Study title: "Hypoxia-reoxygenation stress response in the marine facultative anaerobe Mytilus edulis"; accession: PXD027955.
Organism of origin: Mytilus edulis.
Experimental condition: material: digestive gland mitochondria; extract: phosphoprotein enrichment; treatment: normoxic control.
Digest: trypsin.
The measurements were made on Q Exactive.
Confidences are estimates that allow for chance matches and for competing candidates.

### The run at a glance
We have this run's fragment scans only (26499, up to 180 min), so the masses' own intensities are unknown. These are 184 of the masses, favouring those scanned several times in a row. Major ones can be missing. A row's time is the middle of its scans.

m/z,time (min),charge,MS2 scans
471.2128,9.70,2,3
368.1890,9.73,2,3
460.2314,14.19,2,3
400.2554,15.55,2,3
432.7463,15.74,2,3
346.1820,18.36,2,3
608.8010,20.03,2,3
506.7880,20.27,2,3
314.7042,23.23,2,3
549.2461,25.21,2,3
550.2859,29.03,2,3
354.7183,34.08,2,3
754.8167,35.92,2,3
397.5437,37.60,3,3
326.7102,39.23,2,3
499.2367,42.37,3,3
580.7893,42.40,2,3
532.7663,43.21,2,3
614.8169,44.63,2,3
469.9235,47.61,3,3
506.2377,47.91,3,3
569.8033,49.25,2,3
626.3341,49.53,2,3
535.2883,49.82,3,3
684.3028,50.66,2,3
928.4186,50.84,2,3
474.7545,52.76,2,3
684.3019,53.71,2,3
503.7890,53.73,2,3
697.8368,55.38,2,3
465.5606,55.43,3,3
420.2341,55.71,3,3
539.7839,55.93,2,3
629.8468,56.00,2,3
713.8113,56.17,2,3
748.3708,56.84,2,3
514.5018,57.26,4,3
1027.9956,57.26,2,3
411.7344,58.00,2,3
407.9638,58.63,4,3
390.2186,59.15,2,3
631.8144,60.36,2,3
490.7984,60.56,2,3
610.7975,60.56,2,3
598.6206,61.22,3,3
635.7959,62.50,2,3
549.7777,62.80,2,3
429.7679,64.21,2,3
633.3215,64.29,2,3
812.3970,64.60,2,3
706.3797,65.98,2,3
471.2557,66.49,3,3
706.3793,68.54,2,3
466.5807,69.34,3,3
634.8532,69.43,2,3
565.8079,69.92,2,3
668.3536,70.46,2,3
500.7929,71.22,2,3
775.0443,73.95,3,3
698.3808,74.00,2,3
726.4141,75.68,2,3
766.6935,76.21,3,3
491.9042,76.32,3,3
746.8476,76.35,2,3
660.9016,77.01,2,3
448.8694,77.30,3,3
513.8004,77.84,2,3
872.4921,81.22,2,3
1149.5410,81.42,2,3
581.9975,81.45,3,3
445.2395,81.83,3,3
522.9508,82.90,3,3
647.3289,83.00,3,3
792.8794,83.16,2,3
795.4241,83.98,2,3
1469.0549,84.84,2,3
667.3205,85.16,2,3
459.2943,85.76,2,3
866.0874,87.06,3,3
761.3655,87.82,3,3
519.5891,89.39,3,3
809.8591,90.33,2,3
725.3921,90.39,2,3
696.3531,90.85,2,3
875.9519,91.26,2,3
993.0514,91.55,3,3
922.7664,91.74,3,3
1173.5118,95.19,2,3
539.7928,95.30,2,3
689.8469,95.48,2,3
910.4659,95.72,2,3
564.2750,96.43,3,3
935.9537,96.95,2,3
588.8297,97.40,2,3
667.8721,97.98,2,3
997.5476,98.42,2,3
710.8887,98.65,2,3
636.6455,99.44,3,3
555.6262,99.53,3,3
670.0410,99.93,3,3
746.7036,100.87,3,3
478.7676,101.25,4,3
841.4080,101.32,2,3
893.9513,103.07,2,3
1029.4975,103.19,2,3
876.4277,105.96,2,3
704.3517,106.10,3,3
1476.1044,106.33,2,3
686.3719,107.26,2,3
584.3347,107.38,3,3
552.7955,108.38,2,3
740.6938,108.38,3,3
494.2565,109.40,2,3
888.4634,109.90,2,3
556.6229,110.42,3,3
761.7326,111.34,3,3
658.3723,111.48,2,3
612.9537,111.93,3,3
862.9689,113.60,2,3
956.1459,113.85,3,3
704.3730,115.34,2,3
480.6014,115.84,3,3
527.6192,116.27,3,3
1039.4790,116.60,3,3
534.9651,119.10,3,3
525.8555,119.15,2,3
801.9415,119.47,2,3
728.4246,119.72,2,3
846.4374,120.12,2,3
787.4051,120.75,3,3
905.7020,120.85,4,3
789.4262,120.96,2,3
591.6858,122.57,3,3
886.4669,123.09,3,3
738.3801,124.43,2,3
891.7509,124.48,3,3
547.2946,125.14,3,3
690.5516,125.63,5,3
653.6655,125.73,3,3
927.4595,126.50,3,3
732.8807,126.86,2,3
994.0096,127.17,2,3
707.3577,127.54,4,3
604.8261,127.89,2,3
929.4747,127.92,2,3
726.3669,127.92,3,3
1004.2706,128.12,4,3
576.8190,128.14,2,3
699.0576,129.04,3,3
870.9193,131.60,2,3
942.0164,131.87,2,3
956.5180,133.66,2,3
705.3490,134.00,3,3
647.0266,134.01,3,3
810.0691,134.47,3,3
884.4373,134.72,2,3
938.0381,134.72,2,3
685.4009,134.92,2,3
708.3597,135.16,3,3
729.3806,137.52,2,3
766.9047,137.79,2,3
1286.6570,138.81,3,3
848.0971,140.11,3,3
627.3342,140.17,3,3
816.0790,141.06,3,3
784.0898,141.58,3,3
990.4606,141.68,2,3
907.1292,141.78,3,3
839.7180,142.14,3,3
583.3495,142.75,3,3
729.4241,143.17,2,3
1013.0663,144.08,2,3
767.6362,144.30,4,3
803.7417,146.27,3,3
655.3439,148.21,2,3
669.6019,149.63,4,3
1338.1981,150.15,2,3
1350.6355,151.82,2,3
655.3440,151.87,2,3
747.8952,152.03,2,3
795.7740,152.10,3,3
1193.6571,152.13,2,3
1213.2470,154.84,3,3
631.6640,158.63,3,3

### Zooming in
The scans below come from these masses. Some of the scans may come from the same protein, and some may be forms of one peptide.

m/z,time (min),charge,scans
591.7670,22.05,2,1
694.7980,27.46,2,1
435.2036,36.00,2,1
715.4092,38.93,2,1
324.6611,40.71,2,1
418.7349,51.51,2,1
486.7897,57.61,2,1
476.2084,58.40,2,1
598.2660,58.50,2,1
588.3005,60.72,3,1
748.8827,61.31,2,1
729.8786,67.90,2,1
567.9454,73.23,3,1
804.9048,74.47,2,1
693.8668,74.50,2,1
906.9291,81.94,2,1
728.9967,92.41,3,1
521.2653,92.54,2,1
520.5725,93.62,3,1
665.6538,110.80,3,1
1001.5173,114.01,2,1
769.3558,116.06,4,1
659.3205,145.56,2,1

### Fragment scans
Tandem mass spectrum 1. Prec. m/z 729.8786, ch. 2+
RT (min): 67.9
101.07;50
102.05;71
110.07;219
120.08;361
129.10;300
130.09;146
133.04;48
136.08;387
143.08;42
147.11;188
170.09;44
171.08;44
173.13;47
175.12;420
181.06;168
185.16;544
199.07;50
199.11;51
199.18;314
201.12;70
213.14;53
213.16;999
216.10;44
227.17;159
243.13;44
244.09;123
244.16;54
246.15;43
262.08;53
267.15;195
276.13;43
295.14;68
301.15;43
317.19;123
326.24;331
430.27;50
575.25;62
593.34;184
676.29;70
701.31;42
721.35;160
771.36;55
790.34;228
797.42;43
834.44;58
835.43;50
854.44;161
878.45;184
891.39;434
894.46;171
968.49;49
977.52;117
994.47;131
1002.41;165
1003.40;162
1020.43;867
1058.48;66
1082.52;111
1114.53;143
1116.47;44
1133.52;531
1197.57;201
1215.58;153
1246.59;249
Ions assigned:
y1 +R	175.12
y5	575.25
y6 +T	676.29
y7 +N	790.34
y8 +T	891.39
y9 +E	1020.43
y10 +I	1133.52
y11 +L	1246.59
b2 +VL	213.16
b3 +L	326.24
y9-H2O	1002.41
y9-NH3	1003.40
a2	185.16
int. LL-CO	199.18
int. TN	216.10
int. LL	227.17
int. IE	243.13
E immonium	102.05
Candidate: VLLIETNTNGNDR
Confidence: 0.99
Other possibilities: none close

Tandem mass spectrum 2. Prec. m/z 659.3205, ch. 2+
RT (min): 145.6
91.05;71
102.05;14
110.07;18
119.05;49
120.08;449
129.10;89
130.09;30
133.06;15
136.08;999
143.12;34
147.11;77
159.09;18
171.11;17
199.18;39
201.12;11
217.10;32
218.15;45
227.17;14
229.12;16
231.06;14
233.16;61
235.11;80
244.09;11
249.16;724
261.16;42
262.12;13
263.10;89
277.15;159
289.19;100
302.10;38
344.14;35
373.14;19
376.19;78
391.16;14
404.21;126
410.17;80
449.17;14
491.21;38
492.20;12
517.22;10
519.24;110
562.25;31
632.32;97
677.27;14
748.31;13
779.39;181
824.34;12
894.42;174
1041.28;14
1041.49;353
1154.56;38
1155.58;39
Ions assigned:
y1 +K	147.11
y2 +A	218.15
y3 +A	289.19
y4 +D	404.21
y5 +D	519.24
y6 +L	632.32
y7 +F	779.39
y8 +D	894.42
y9 +F	1041.49
y10 +L	1154.56
b2 +YL	277.15
y1-H2O	129.10
y1-NH3	130.09
y2-NH3	201.12
a2	249.16
int. LD	229.12
int. DD	231.06
int. LF-CO	233.16
int. FD-CO	235.11
int. LF	261.16
int. FD	263.10
int. DDA	302.10
int. LDD	344.14
int. DDAA	373.14
int. LFD	376.19
int. FDF	410.17
int. DFLD	491.21
F immonium	120.08
Y immonium	136.08
Candidate: YLFDFLDDAAK
Confidence: 0.99
Other possibilities: none close

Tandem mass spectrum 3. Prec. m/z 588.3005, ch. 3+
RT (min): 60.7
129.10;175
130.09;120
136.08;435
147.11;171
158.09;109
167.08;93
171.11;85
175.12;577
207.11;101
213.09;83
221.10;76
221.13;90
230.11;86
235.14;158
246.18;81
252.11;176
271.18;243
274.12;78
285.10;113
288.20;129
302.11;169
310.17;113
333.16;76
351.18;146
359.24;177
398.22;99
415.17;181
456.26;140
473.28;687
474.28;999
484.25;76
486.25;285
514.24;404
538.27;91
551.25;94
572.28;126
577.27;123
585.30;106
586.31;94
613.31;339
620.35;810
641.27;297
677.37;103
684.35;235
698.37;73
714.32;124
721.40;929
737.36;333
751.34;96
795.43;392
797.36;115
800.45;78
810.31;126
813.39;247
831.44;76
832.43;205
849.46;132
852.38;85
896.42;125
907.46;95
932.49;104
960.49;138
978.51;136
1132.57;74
Ions assigned:
y1 +R	175.12
y2 +L	288.20
y3 +A	359.24
y4 +N	473.28
y5 +F	620.35
y6 +T	721.40
y7 +Q	849.46
b4	514.24
b5 +V	613.31
b6 +A	684.35
b7 +E	813.39
b10 2+ +TQT	572.28
y1-NH3	158.09
y2-NH3	271.18
y4-NH3	456.26
y7-H2O	831.44
y7-NH3	832.43
y8-H2O	932.49
y10-H2O	1132.57
b8-H2O	896.42
a2	235.14
a4	486.25
int. VA	171.11
int. TQ	230.11
int. NH	252.11
int. FNA	333.16
int. NHV	351.18
Y immonium	136.08
Candidate: VYNHVAETQTFNALR
Confidence: 0.99
Other possibilities: none close

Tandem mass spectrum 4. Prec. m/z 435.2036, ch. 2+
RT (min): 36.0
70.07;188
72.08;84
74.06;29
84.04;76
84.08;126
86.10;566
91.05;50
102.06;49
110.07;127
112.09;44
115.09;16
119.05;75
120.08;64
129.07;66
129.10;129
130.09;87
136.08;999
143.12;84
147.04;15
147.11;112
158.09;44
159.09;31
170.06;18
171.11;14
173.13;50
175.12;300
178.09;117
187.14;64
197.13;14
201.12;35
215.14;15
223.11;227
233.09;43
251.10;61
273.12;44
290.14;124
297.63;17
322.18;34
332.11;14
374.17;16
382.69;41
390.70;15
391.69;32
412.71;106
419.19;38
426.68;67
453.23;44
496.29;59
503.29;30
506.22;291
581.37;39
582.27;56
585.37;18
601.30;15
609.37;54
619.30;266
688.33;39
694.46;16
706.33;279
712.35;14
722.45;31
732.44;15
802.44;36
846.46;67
Ions assigned:
y1 +R	175.12
y2 +D	290.14
y3 +E	419.19
y4 +S	506.22
y5 +L	619.30
y6 +S	706.33
b2 +YS	251.10
y1-NH3	158.09
y2-NH3	273.12
y6-H2O	688.33
b2-H2O	233.09
a2	223.11
int. SL-CO	173.13
int. SL	201.12
int. SED	332.11
E-H2O immonium	84.04
L/I immonium	86.10
E immonium	102.06
R-NH3 immonium	112.09
Y immonium	136.08
Candidate: YSLSEDR
Confidence: 0.99
Other possibilities: none close

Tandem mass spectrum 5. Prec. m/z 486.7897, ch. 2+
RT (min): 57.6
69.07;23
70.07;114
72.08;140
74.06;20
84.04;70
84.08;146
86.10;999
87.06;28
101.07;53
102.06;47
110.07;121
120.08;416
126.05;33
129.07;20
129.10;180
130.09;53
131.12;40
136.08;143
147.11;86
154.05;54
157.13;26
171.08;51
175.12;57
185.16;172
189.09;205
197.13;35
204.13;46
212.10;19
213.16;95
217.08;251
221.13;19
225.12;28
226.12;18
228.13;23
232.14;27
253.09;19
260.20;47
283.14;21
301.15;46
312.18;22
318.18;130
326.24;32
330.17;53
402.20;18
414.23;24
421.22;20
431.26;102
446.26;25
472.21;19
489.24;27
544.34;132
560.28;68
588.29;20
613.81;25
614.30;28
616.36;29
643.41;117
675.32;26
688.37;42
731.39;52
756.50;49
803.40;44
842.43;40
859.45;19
Ions assigned:
y1 +K	147.11
y2 +G	204.13
y3 +N	318.18
y4 +I	431.26
y5 +I	544.34
y6 +V	643.41
y7 +I	756.50
b2 +SE	217.08
b3 +I	330.17
y1-H2O	129.10
y1-NH3	130.09
y3-NH3	301.15
y4-NH3	414.23
a2	189.09
int. IV-CO	185.16
int. IV	213.16
int. IN	228.13
int. IVI	326.24
V immonium	72.08
E-H2O immonium	84.04
K-NH3 immonium	84.08
L/I immonium	86.10
N immonium	87.06
E immonium	102.06
Candidate: SEIVIINGK
Confidence: 0.99
Other possibilities: none close

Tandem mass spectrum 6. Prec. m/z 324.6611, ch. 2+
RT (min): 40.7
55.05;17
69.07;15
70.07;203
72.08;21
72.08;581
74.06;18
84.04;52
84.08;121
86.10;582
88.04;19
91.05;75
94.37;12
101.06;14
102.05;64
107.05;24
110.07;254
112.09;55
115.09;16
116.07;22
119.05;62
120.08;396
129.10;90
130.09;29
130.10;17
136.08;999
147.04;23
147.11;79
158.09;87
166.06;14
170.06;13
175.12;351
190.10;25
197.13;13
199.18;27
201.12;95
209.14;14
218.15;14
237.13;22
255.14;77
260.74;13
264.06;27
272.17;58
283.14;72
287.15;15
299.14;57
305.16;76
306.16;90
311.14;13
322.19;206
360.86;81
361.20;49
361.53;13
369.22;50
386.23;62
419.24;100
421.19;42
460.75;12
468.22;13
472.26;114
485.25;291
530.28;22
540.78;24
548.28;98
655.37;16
Ions assigned: none made
Candidate: unassigned

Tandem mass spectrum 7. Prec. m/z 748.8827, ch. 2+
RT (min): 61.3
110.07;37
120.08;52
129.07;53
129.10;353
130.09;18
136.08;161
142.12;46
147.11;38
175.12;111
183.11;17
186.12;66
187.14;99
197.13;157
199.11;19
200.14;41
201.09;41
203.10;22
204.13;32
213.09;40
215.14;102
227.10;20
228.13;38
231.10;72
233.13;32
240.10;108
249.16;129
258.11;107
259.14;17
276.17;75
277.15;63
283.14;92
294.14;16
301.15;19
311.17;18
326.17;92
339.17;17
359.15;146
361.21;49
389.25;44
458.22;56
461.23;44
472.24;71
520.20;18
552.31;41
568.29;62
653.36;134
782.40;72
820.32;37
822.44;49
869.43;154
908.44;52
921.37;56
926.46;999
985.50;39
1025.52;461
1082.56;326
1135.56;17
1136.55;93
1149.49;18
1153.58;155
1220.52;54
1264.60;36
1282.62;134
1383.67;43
Ions assigned:
y1 +R	175.12
y2 +T	276.17
y3 +I	389.25
y4 +Y	552.31
y5 +T	653.36
y6 +E	782.40
y7 +S	869.43
y8 +G	926.46
y9 +V	1025.52
y10 +Q	1153.58
y11 +E	1282.62
y12 +T	1383.67
b2 +IT	215.14
b4 +EQ	472.24
y2-NH3	259.14
y8-H2O	908.44
y10-NH3	1136.55
y10-H2O 2+	568.29
b2-H2O	197.13
b3-H2O	326.17
a2	187.14
int. QV-CO	200.14
int. TE-CO	203.10
int. TE-H2O	213.09
int. QV	228.13
int. TE	231.10
int. EQ-H2O	240.10
int. EQ	258.11
int. TEQ	359.15
int. TEQV	458.22
Y immonium	136.08
Candidate: ITEQVGSETYITR
Confidence: 0.99
Other possibilities: none close
Likely co-fragmented peptide: YLAEVTDEDGAEGK, 2+, precursor 748.84. Ions: y1 147.11, y2 204.13, b2 277.15, y5 461.23, y8 820.32, y9 921.37, y11 1149.49, y12 1220.52

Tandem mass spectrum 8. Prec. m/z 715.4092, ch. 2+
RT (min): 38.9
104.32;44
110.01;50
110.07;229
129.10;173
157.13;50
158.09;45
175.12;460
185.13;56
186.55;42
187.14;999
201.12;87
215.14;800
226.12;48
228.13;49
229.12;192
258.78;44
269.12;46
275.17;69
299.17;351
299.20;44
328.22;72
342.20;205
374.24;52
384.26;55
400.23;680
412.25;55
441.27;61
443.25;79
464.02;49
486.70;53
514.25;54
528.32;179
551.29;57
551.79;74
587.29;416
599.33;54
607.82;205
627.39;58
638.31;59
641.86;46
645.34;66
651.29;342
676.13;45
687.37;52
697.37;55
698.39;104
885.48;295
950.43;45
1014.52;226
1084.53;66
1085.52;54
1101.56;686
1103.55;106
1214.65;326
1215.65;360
Ions assigned: none made
Candidate: no confident match

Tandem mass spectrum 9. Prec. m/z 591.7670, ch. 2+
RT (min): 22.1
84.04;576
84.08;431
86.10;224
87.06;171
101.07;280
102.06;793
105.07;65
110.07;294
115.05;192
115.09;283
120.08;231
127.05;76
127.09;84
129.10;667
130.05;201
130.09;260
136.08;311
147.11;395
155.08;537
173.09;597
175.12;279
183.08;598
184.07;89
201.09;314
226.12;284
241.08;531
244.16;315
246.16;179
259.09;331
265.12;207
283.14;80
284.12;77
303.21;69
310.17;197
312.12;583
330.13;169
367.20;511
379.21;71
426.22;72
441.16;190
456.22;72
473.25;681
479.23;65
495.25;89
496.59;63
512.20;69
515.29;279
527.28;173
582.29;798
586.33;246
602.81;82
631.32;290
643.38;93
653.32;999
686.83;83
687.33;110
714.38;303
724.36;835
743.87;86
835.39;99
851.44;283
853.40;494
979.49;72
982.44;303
Ions assigned:
y1 +K	147.11
y2 +Y	310.17
y3 +G	367.20
y4 +Q	495.25
y5 +S	582.29
y6 +A	653.32
y7 +A	724.36
y8 +E	853.40
y9 +E	982.44
b2 +EA	201.09
b3 +E	330.13
y1-H2O	129.10
y1-NH3	130.09
y8-H2O	835.39
b2-H2O	183.08
b3-H2O	312.12
b4-H2O	441.16
b5-H2O	512.20
a1	102.06
a2	173.09
int. EE-H2O	241.08
int. EE	259.09
E-H2O immonium	84.04
K-NH3 immonium	84.08
Q immonium	101.07
Y immonium	136.08
Candidate: EAEEAASQGYK
Confidence: 0.99
Other possibilities: none close

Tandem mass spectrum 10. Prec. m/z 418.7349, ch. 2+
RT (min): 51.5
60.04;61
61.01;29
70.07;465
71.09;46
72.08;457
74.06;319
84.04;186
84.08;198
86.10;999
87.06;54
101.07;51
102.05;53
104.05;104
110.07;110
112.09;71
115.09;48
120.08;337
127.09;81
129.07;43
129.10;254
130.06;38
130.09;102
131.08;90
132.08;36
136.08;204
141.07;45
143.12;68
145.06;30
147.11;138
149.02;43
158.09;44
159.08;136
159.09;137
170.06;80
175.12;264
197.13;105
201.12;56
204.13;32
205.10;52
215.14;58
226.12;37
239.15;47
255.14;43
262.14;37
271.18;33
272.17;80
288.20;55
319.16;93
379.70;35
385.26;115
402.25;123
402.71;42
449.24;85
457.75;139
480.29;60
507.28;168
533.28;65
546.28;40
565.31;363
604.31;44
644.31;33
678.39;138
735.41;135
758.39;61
Ions assigned:
y1 +R	175.12
y2 +L	288.20
y3 +N	402.25
y4 +Y	565.31
y5 +L	678.39
y6 +G	735.41
b2 +TG	159.08
y1-NH3	158.09
y2-NH3	271.18
b2-H2O	141.07
a1	74.06
a2	131.08
L/I immonium	86.10
N immonium	87.06
R-NH3 immonium	112.09
Y immonium	136.08
Candidate: TGLYNLR
Confidence: 0.99
Other possibilities: none close

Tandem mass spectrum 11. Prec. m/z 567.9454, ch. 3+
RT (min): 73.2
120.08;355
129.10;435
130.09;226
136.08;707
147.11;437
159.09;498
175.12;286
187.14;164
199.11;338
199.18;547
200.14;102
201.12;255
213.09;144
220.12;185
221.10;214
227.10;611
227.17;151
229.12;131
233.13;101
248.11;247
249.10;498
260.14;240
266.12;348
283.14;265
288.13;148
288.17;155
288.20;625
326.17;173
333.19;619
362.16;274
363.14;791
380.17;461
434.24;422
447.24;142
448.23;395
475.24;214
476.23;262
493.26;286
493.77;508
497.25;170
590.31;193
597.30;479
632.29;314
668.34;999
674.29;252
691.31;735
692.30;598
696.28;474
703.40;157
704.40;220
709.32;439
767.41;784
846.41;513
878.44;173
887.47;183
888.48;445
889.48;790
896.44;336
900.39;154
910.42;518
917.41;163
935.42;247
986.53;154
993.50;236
Ions assigned:
y1 +K	147.11
y2 +W	333.19
y3 +T	434.24
y4 +Y	597.30
y5 +A	668.34
y6 +V	767.41
y7 +E	896.44
y8 +P	993.50
y8 2+	497.25
b2 +QH	266.12
b3 +N	380.17
b4 +I	493.26
b6 +TD	709.32
b8 +PE	935.42
y1-H2O	129.10
y1-NH3	130.09
y7-H2O	878.44
b2-H2O	248.11
b2-NH3	249.10
b3-H2O	362.16
b3-NH3	363.14
b4-H2O	475.24
b4-NH3	476.23
b6-H2O	691.31
b6-NH3	692.30
b8-H2O	917.41
int. PE-CO	199.11
int. EV-CO	201.12
int. DP	213.09
int. PE	227.10
int. EV	229.12
int. TW-CO	260.14
int. TW	288.13
int. PEV	326.17
Y immonium	136.08
W immonium	159.09
Candidate: QHNITDPEVAYTWK
Confidence: 0.99
Other possibilities: none close

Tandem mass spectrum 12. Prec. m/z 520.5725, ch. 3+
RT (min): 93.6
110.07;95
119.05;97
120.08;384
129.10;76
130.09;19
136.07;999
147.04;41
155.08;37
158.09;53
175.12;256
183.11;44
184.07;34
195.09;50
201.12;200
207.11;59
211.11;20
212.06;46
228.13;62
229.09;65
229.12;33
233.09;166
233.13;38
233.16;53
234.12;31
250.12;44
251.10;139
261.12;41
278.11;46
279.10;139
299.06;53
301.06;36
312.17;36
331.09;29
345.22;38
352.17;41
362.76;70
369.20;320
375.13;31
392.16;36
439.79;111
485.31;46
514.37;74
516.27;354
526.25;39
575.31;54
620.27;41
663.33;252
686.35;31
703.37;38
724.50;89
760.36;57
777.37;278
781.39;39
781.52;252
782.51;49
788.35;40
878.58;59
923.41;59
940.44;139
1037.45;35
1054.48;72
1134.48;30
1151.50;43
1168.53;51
Ions assigned:
y1 +R	175.12
y2 +H	312.17
y3 +G	369.20
y4 +F	516.27
y5 +F	663.33
y6 +N	777.37
y7 +Y	940.44
y8 +N	1054.48
y9 +N	1168.53
b2 +YD	279.10
b5 +INN	620.27
y1-NH3	158.09
y3-NH3	352.17
y7-NH3	923.41
y8-NH3	1037.45
y9-NH3	1151.50
a2	251.10
int. GH	195.09
int. DI-CO	201.12
int. IN	228.13
int. NN	229.09
int. DI	229.12
int. NY-CO	250.12
int. NY	278.11
int. NNY	392.16
H immonium	110.07
F immonium	120.08
Y immonium	136.07
Candidate: YDINNYNFFGHR
Confidence: 0.99
Other possibilities: none close

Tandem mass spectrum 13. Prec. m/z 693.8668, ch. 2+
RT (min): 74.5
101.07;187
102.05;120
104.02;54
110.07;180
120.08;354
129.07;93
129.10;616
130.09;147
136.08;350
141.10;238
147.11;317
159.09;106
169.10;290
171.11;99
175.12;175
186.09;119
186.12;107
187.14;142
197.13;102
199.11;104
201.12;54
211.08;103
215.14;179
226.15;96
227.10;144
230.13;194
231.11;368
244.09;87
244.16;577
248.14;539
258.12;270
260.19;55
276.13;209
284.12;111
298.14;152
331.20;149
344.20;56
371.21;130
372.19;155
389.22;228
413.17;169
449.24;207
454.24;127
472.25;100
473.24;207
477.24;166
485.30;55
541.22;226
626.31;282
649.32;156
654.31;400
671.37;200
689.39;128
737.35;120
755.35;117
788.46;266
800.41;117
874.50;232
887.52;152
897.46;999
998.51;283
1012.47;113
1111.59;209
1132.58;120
Ions assigned:
y1 +K	147.11
y2 +P	244.16
y4 +QL	485.30
y6 +GE	671.37
y7 +E	800.41
y8 +P	897.46
y8 2+	449.24
y9 +T	998.51
y10 +L	1111.59
b2 +QF	276.13
b3 +L	389.22
y1-H2O	129.10
y1-NH3	130.09
y2-H2O	226.15
b2-H2O	258.12
b3-H2O	371.21
b3-NH3	372.19
b4-H2O	472.25
b4-NH3	473.24
b9-H2O	1012.47
a1	101.07
a2	248.14
int. TP-CO	171.11
int. LT-CO	187.14
int. LT-H2O	197.13
int. TP	199.11
int. LT	215.14
int. PE	227.10
int. PEG	284.12
int. PEGE	413.17
int. PEGEQ	541.22
int. PEGEQL	654.31
E immonium	102.05
F immonium	120.08
Candidate: QFLTPEGEQLPK
Confidence: 0.99
Other possibilities: none close

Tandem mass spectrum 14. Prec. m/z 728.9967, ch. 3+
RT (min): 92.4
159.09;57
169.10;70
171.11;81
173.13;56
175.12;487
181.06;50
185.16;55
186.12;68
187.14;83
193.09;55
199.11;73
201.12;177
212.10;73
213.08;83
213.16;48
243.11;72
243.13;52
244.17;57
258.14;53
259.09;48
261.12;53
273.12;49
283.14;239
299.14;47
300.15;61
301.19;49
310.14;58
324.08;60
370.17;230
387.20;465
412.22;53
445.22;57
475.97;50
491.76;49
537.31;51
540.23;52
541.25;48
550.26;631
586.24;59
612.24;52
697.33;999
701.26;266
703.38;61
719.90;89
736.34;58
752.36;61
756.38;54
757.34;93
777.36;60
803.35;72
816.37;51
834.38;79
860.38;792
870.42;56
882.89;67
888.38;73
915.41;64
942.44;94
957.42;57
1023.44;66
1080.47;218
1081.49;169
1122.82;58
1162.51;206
Ions assigned:
y1 +R	175.12
y3 +PD	387.20
y4 +Y	550.26
y5 +F	697.33
y6 +Y	860.38
y7 +Y	1023.44
y8 +G	1080.47
b8	942.44
b10 +YG	1162.51
y2-NH3	273.12
y3-NH3	370.17
int. PT-CO	171.11
int. PT	199.11
int. PD	213.08
int. EE	259.09
int. PTEEE	586.24
int. PTEEED	701.26
Candidate: LKPTEEEDYGYYFYPDR
Confidence: 0.99
Other possibilities: none close

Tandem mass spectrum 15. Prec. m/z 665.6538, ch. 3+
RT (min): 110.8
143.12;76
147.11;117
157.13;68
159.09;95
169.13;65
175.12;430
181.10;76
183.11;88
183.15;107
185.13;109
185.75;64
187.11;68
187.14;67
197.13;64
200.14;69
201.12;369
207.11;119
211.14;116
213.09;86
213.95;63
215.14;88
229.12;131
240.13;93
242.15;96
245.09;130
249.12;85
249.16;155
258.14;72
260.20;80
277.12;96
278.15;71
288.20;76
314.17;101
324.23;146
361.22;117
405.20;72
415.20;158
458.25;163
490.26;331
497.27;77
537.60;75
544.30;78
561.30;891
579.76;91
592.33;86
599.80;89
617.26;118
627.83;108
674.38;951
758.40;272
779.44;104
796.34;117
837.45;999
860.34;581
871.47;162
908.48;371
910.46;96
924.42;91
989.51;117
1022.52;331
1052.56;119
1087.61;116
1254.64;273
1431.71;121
Ions assigned:
y1 +R	175.12
y3 +VS	361.22
y4 +E	490.26
y5 +A	561.30
y6 +L	674.38
y7 +Y	837.45
y8 +A	908.48
y9 +N	1022.52
b2 +M[+15.9949]P	245.09
b4 +AV	415.20
b6 +SD	617.26
b8 +QD	860.34
b2-CH4SO	181.10
b8-CH4SO	796.34
int. LA-CO	157.13
int. LA	185.13
int. VS	187.11
int. DL-CO	201.12
int. DL	229.12
int. AVS-H2O	240.13
int. AVS	258.14
int. LAE	314.17
Candidate: M[+15.9949]PAVSDQDLNAYLAEVSR
Confidence: 0.99
Other possibilities: none close

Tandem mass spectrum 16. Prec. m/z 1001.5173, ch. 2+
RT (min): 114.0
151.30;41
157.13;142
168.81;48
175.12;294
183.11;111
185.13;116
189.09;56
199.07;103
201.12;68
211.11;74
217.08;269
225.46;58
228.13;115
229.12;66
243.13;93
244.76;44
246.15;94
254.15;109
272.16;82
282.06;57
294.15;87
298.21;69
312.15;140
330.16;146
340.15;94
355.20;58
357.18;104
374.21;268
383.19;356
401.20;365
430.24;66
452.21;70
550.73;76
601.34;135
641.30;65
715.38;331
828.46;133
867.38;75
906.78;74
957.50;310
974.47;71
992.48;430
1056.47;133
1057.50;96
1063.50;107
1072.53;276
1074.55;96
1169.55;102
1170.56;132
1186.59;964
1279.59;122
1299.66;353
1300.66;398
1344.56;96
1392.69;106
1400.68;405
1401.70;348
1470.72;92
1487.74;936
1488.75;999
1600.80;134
Ions assigned:
y1 +R	175.12
y2 +A	246.15
y3 +Q	374.21
y5 +NL	601.34
y6 +N	715.38
y7 +I	828.46
y8 +E	957.50
y9 +D	1072.53
y10 +N	1186.59
y11 +L	1299.66
y13 +ST	1487.74
y14 +I	1600.80
b2 +AL	185.13
b3 +S	272.16
b4 +E	401.20
b13	1400.68
y10-NH3	1169.55
y13-NH3	1470.72
b3-H2O	254.15
b4-H2O	383.19
a2	157.13
int. LS-H2O	183.11
int. ST	189.09
int. SE-H2O	199.07
int. LS	201.12
int. SE	217.08
int. LN	228.13
int. EI	243.13
int. LSE-H2O	312.15
int. LSE	330.16
int. EIN	357.18
y10-NH3 iso1	1170.56
y11 iso1	1300.66
y13 iso1	1488.75
Candidate: ALSEISTLNDEINNLQAR selected as M+1
Confidence: 0.99
Other possibilities: none close

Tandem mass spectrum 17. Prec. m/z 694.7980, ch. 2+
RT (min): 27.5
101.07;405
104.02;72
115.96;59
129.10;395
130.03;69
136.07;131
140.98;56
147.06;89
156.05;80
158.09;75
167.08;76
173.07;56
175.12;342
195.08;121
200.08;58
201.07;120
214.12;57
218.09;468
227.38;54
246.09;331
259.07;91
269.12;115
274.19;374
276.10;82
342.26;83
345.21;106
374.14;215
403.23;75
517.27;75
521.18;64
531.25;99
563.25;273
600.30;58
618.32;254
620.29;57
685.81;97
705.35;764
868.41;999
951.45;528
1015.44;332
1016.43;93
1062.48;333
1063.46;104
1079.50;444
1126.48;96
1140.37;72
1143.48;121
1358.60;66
Ions assigned:
y1 +R	175.12
y2 +V	274.19
y3 +E	403.23
y4 +N	517.27
y5 +T	618.32
y6 +S	705.35
y7 +Y	868.41
y8 +M[+15.9949]	1015.44
y9 +Q	1143.48
b2 +AC[+71.0371]	246.09
b3 +Q	374.14
b4 +M[+15.9949]	521.18
y1-NH3	158.09
y5-H2O	600.30
y8-CH4SO	951.45
y9-CH4SO	1079.50
y9-NH3	1126.48
y9-H2O 2+	563.25
a2	218.09
int. QM[+15.9949]	276.10
Q immonium	101.07
Y immonium	136.07
Candidate: AC[+71.0371]QM[+15.9949]YSTNEVR
Confidence: 0.75
Other possibilities: none close

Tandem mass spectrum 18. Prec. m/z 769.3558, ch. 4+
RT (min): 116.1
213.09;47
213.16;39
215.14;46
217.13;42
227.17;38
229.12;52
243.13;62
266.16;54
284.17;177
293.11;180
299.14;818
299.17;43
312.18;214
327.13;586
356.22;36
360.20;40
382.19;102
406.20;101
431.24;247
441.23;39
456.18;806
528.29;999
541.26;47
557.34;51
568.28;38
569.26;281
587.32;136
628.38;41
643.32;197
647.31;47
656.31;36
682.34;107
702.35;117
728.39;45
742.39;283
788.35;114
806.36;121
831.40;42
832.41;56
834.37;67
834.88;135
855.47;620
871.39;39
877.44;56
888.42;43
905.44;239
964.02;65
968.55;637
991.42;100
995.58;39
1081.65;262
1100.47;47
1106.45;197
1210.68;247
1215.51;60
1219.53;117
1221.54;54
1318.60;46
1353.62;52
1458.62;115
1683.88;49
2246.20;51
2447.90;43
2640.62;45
Ions assigned:
y2 +HR	312.18
y8	1100.47
y9 +D	1215.51
y13 2+	834.37
b2 +EY	293.11
b6	806.36
b7 +V	905.44
b6-H2O	788.35
a7	877.44
y13 2+ iso1	834.88
Candidate: EYDRELVIDEGSPINQDTFYDFDHR selected as M+1
Confidence: 0.90
Other possibilities: none close

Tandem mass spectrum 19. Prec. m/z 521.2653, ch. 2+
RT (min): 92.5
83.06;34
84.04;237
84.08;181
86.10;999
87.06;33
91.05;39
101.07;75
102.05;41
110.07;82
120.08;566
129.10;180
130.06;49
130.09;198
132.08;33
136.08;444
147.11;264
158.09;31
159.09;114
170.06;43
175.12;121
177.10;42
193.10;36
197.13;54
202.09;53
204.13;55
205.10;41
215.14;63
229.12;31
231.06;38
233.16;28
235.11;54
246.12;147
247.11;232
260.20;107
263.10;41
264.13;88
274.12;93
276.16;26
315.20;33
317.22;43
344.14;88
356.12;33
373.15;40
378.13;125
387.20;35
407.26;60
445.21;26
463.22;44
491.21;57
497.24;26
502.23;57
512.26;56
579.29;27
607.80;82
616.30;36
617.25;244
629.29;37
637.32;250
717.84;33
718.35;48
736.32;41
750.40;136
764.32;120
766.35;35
Ions assigned:
y1 +K	147.11
y2 +I	260.20
y3 +F	407.26
y5 +DD	637.32
y6 +I	750.40
y1-H2O	129.10
y1-NH3	130.09
b2-H2O	274.12
b3-H2O	387.20
b4-H2O	502.23
b5-H2O	617.25
b6-H2O	764.32
a1	101.07
a2	264.13
p-H2O 2+	512.26
int. ID	229.12
int. DD	231.06
int. DF-CO	235.11
int. DF	263.10
int. IDD	344.14
int. DDF	378.13
int. IDDF	491.21
Q-NH3 immonium	84.04
K-NH3 immonium	84.08
L/I immonium	86.10
F immonium	120.08
Y immonium	136.08
Candidate: QYIDDFIK
Confidence: 0.99
Other possibilities: none close

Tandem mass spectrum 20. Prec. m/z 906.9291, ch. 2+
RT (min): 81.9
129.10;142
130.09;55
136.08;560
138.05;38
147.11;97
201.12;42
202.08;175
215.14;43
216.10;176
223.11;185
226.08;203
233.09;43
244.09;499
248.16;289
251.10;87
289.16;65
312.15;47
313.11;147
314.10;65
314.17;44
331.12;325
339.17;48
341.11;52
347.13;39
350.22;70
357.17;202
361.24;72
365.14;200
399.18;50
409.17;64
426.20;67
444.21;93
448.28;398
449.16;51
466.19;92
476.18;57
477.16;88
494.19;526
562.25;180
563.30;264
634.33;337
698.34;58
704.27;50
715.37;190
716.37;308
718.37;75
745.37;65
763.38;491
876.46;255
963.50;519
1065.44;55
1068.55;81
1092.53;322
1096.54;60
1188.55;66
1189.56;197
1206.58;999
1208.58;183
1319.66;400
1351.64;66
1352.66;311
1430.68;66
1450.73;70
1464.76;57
Ions assigned:
y1 +K	147.11
y2 +T	248.16
y3 +L	361.24
y4 +S	448.28
y5 +D	563.30
y6 +A	634.33
y7 +E	763.38
y8 +L	876.46
y9 +S	963.50
y10 +E	1092.53
y11 +N	1206.58
y12 +I	1319.66
b2 +YS	251.10
b3 +N	365.14
b4 +E	494.19
y1-H2O	129.10
y1-NH3	130.09
y7-H2O	745.37
y11-H2O	1188.55
y11-NH3	1189.56
y13-H2O	1430.68
b2-H2O	233.09
b3-H2O	347.13
b4-H2O	476.18
b4-NH3	477.16
a2	223.11
a4	466.19
int. SL	201.12
int. SN	202.08
int. LT	215.14
int. NE-CO	216.10
int. NE-H2O	226.08
int. NE	244.09
int. SNE-H2O	313.11
int. LEA	314.17
int. SNE	331.12
int. NEI-H2O	339.17
int. NEI	357.17
int. SNEI	444.21
Y immonium	136.08
Candidate: YSNEINESLEADSLTK
Confidence: 0.99
Other possibilities: none close

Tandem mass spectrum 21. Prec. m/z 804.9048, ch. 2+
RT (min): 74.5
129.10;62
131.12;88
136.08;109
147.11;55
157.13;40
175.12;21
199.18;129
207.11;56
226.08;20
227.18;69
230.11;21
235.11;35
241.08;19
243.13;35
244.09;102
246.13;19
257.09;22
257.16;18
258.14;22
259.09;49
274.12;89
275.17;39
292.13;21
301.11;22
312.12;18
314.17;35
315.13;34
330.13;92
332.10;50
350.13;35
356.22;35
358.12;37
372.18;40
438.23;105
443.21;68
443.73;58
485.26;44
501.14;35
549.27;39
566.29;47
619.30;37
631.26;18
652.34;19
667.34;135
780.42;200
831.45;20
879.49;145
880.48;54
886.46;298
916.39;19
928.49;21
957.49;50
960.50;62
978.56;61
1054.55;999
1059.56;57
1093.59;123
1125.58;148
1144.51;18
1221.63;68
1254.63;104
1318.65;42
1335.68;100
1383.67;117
Ions assigned:
y1 +K	147.11
y2 +Q	275.17
y3 +Y	438.23
y4 +Q	566.29
y5 +T	667.34
y6 +L	780.42
y7 +V	879.49
y8 +V	978.56
y9 +D	1093.59
y11 +GA	1221.63
y12 +N	1335.68
b2 +LC[+57.0215]	274.12
y1-H2O	129.10
y2-H2O	257.16
y2-NH3	258.14
y4-NH3	549.27
y12-NH3	1318.65
a2	246.13
int. GAD	244.09
int. DVV	314.17
int. C[+57.0215]NG	332.10
Y immonium	136.08
Candidate: LC[+57.0215]NGADVVLTQYQK
Confidence: 0.99
Other possibilities: none close

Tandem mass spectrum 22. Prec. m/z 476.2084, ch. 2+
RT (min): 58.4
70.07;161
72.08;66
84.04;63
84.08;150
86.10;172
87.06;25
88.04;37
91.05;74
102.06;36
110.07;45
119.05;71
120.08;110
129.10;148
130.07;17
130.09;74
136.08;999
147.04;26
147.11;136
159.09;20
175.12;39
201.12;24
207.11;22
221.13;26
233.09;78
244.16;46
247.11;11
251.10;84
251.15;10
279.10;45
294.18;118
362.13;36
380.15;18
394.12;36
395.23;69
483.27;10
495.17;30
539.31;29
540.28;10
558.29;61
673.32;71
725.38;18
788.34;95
Ions assigned:
y1 +K	147.11
y2 +F	294.18
y3 +T	395.23
y4 +Y	558.29
y5 +D	673.32
y6 +D	788.34
b2 +YD	279.10
b3 +D	394.12
y1-H2O	129.10
y1-NH3	130.09
y4-H2O	540.28
a2	251.10
int. DYT-H2O	362.13
int. DYT	380.15
int. DDYT	495.17
K-NH3 immonium	84.08
D immonium	88.04
F immonium	120.08
Y immonium	136.08
Candidate: YDDYTFK
Confidence: 0.99
Other possibilities: none close

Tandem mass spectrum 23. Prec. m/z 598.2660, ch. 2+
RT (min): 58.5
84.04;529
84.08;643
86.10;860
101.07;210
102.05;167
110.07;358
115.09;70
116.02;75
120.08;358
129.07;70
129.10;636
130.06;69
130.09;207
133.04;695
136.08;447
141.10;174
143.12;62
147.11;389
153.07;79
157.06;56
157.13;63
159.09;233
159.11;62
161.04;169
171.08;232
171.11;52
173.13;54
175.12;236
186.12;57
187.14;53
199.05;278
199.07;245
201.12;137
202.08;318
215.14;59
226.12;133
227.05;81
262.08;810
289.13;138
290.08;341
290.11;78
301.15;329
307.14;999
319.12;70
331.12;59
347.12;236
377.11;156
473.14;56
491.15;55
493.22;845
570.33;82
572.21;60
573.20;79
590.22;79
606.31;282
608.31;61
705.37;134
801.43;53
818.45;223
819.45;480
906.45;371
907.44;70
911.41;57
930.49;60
Ions assigned:
y1 +K	147.11
y2 +C[+57.0215]	307.14
y3 +W	493.22
y4 +I	606.31
y5 +V	705.37
y7 +SN	906.45
b2 +C[+57.0215]E	290.08
b3 +S	377.11
b4 +N	491.15
b5 +V	590.22
y1-H2O	129.10
y1-NH3	130.09
y2-H2O	289.13
y2-NH3	290.11
b4-H2O	473.14
b5-H2O	572.21
b5-NH3	573.20
a1	133.04
a2	262.08
int. SN	202.08
int. SNV	301.15
int. WC[+57.0215]-CO	319.12
int. ESN	331.12
int. WC[+57.0215]	347.12
E-H2O immonium	84.04
K-NH3 immonium	84.08
L/I immonium	86.10
E immonium	102.05
W immonium	159.09
Candidate: C[+57.0215]ESNVIWC[+57.0215]K
Confidence: 0.99
Other possibilities: none close

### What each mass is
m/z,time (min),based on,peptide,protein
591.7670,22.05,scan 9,EAEEAASQGYK,glutamate synthase (ferredoxin) (A0A8S3QPV7)
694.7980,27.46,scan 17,AC[+71.0371]QM[+15.9949]YSTNEVR (uncertain),"MRPS22 (A0A8S3U5S4), if the peptide is right"
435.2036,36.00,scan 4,YSLSEDR,PLXNA (A0A8S3TIR9)
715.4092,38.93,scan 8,unknown,-
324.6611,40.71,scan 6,unknown,-
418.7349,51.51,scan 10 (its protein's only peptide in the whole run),TGLYNLR,a variant or close relative of Uncharacterized protein (A0A8S3RST5) (rests on one peptide)
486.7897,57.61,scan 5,SEIVIINGK,PLXNA (A0A8S3TIR9)
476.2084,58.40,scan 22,YDDYTFK,PLXNA (A0A8S3TIR9)
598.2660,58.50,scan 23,C[+57.0215]ESNVIWC[+57.0215]K,Mitochondrial inner membrane protease ATP23 (A0A8S3RN14)
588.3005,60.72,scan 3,VYNHVAETQTFNALR,MRPS22 (A0A8S3U5S4)
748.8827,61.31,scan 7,ITEQVGSETYITR,Protein sleepless (A0A8S3V218)
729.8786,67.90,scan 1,VLLIETNTNGNDR,a variant or close relative of PLXNA (A0A8S3TIR9)
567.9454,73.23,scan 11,QHNITDPEVAYTWK,PLXNA (A0A8S3TIR9)
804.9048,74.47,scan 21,LC[+57.0215]NGADVVLTQYQK,PLXNA (A0A8S3TIR9)
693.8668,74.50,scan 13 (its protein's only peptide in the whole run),QFLTPEGEQLPK,RP-S18 (A0A8S3U1I6) (rests on one peptide)
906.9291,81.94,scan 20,YSNEINESLEADSLTK,a variant or close relative of PLXNA (A0A8S3TIR9)
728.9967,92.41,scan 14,LKPTEEEDYGYYFYPDR,Mitochondrial inner membrane protease ATP23 (A0A8S3RN14)
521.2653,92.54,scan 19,QYIDDFIK,PLXNA (A0A8S3TIR9)
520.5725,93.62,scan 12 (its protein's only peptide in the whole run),YDINNYNFFGHR,MTTP (A0A8S3U2B6) (rests on one peptide)
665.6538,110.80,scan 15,M[+15.9949]PAVSDQDLNAYLAEVSR,PLXNA (A0A8S3TIR9)
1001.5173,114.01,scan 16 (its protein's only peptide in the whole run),ALSEISTLNDEINNLQAR selected as M+1,BICD (A0A8S3V3Q7) (rests on one peptide)
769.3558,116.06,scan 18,EYDRELVIDEGSPINQDTFYDFDHR selected as M+1,a variant or close relative of PLXNA (A0A8S3TIR9)
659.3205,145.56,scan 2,YLFDFLDDAAK,PLXNA (A0A8S3TIR9)

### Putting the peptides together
- Scans 1, 2, 4, 5, 11, 15, 18, 19, 20, 21 and 22: 11 peptides of PLXNA (MEDL_46096, A0A8S3TIR9) or of its close relatives.
- Scans 14 and 23: 2 peptides of Mitochondrial inner membrane protease ATP23 (MEDL_23764, A0A8S3RN14). These scans cover residues 23-39 and 74-82 of its 270 residues.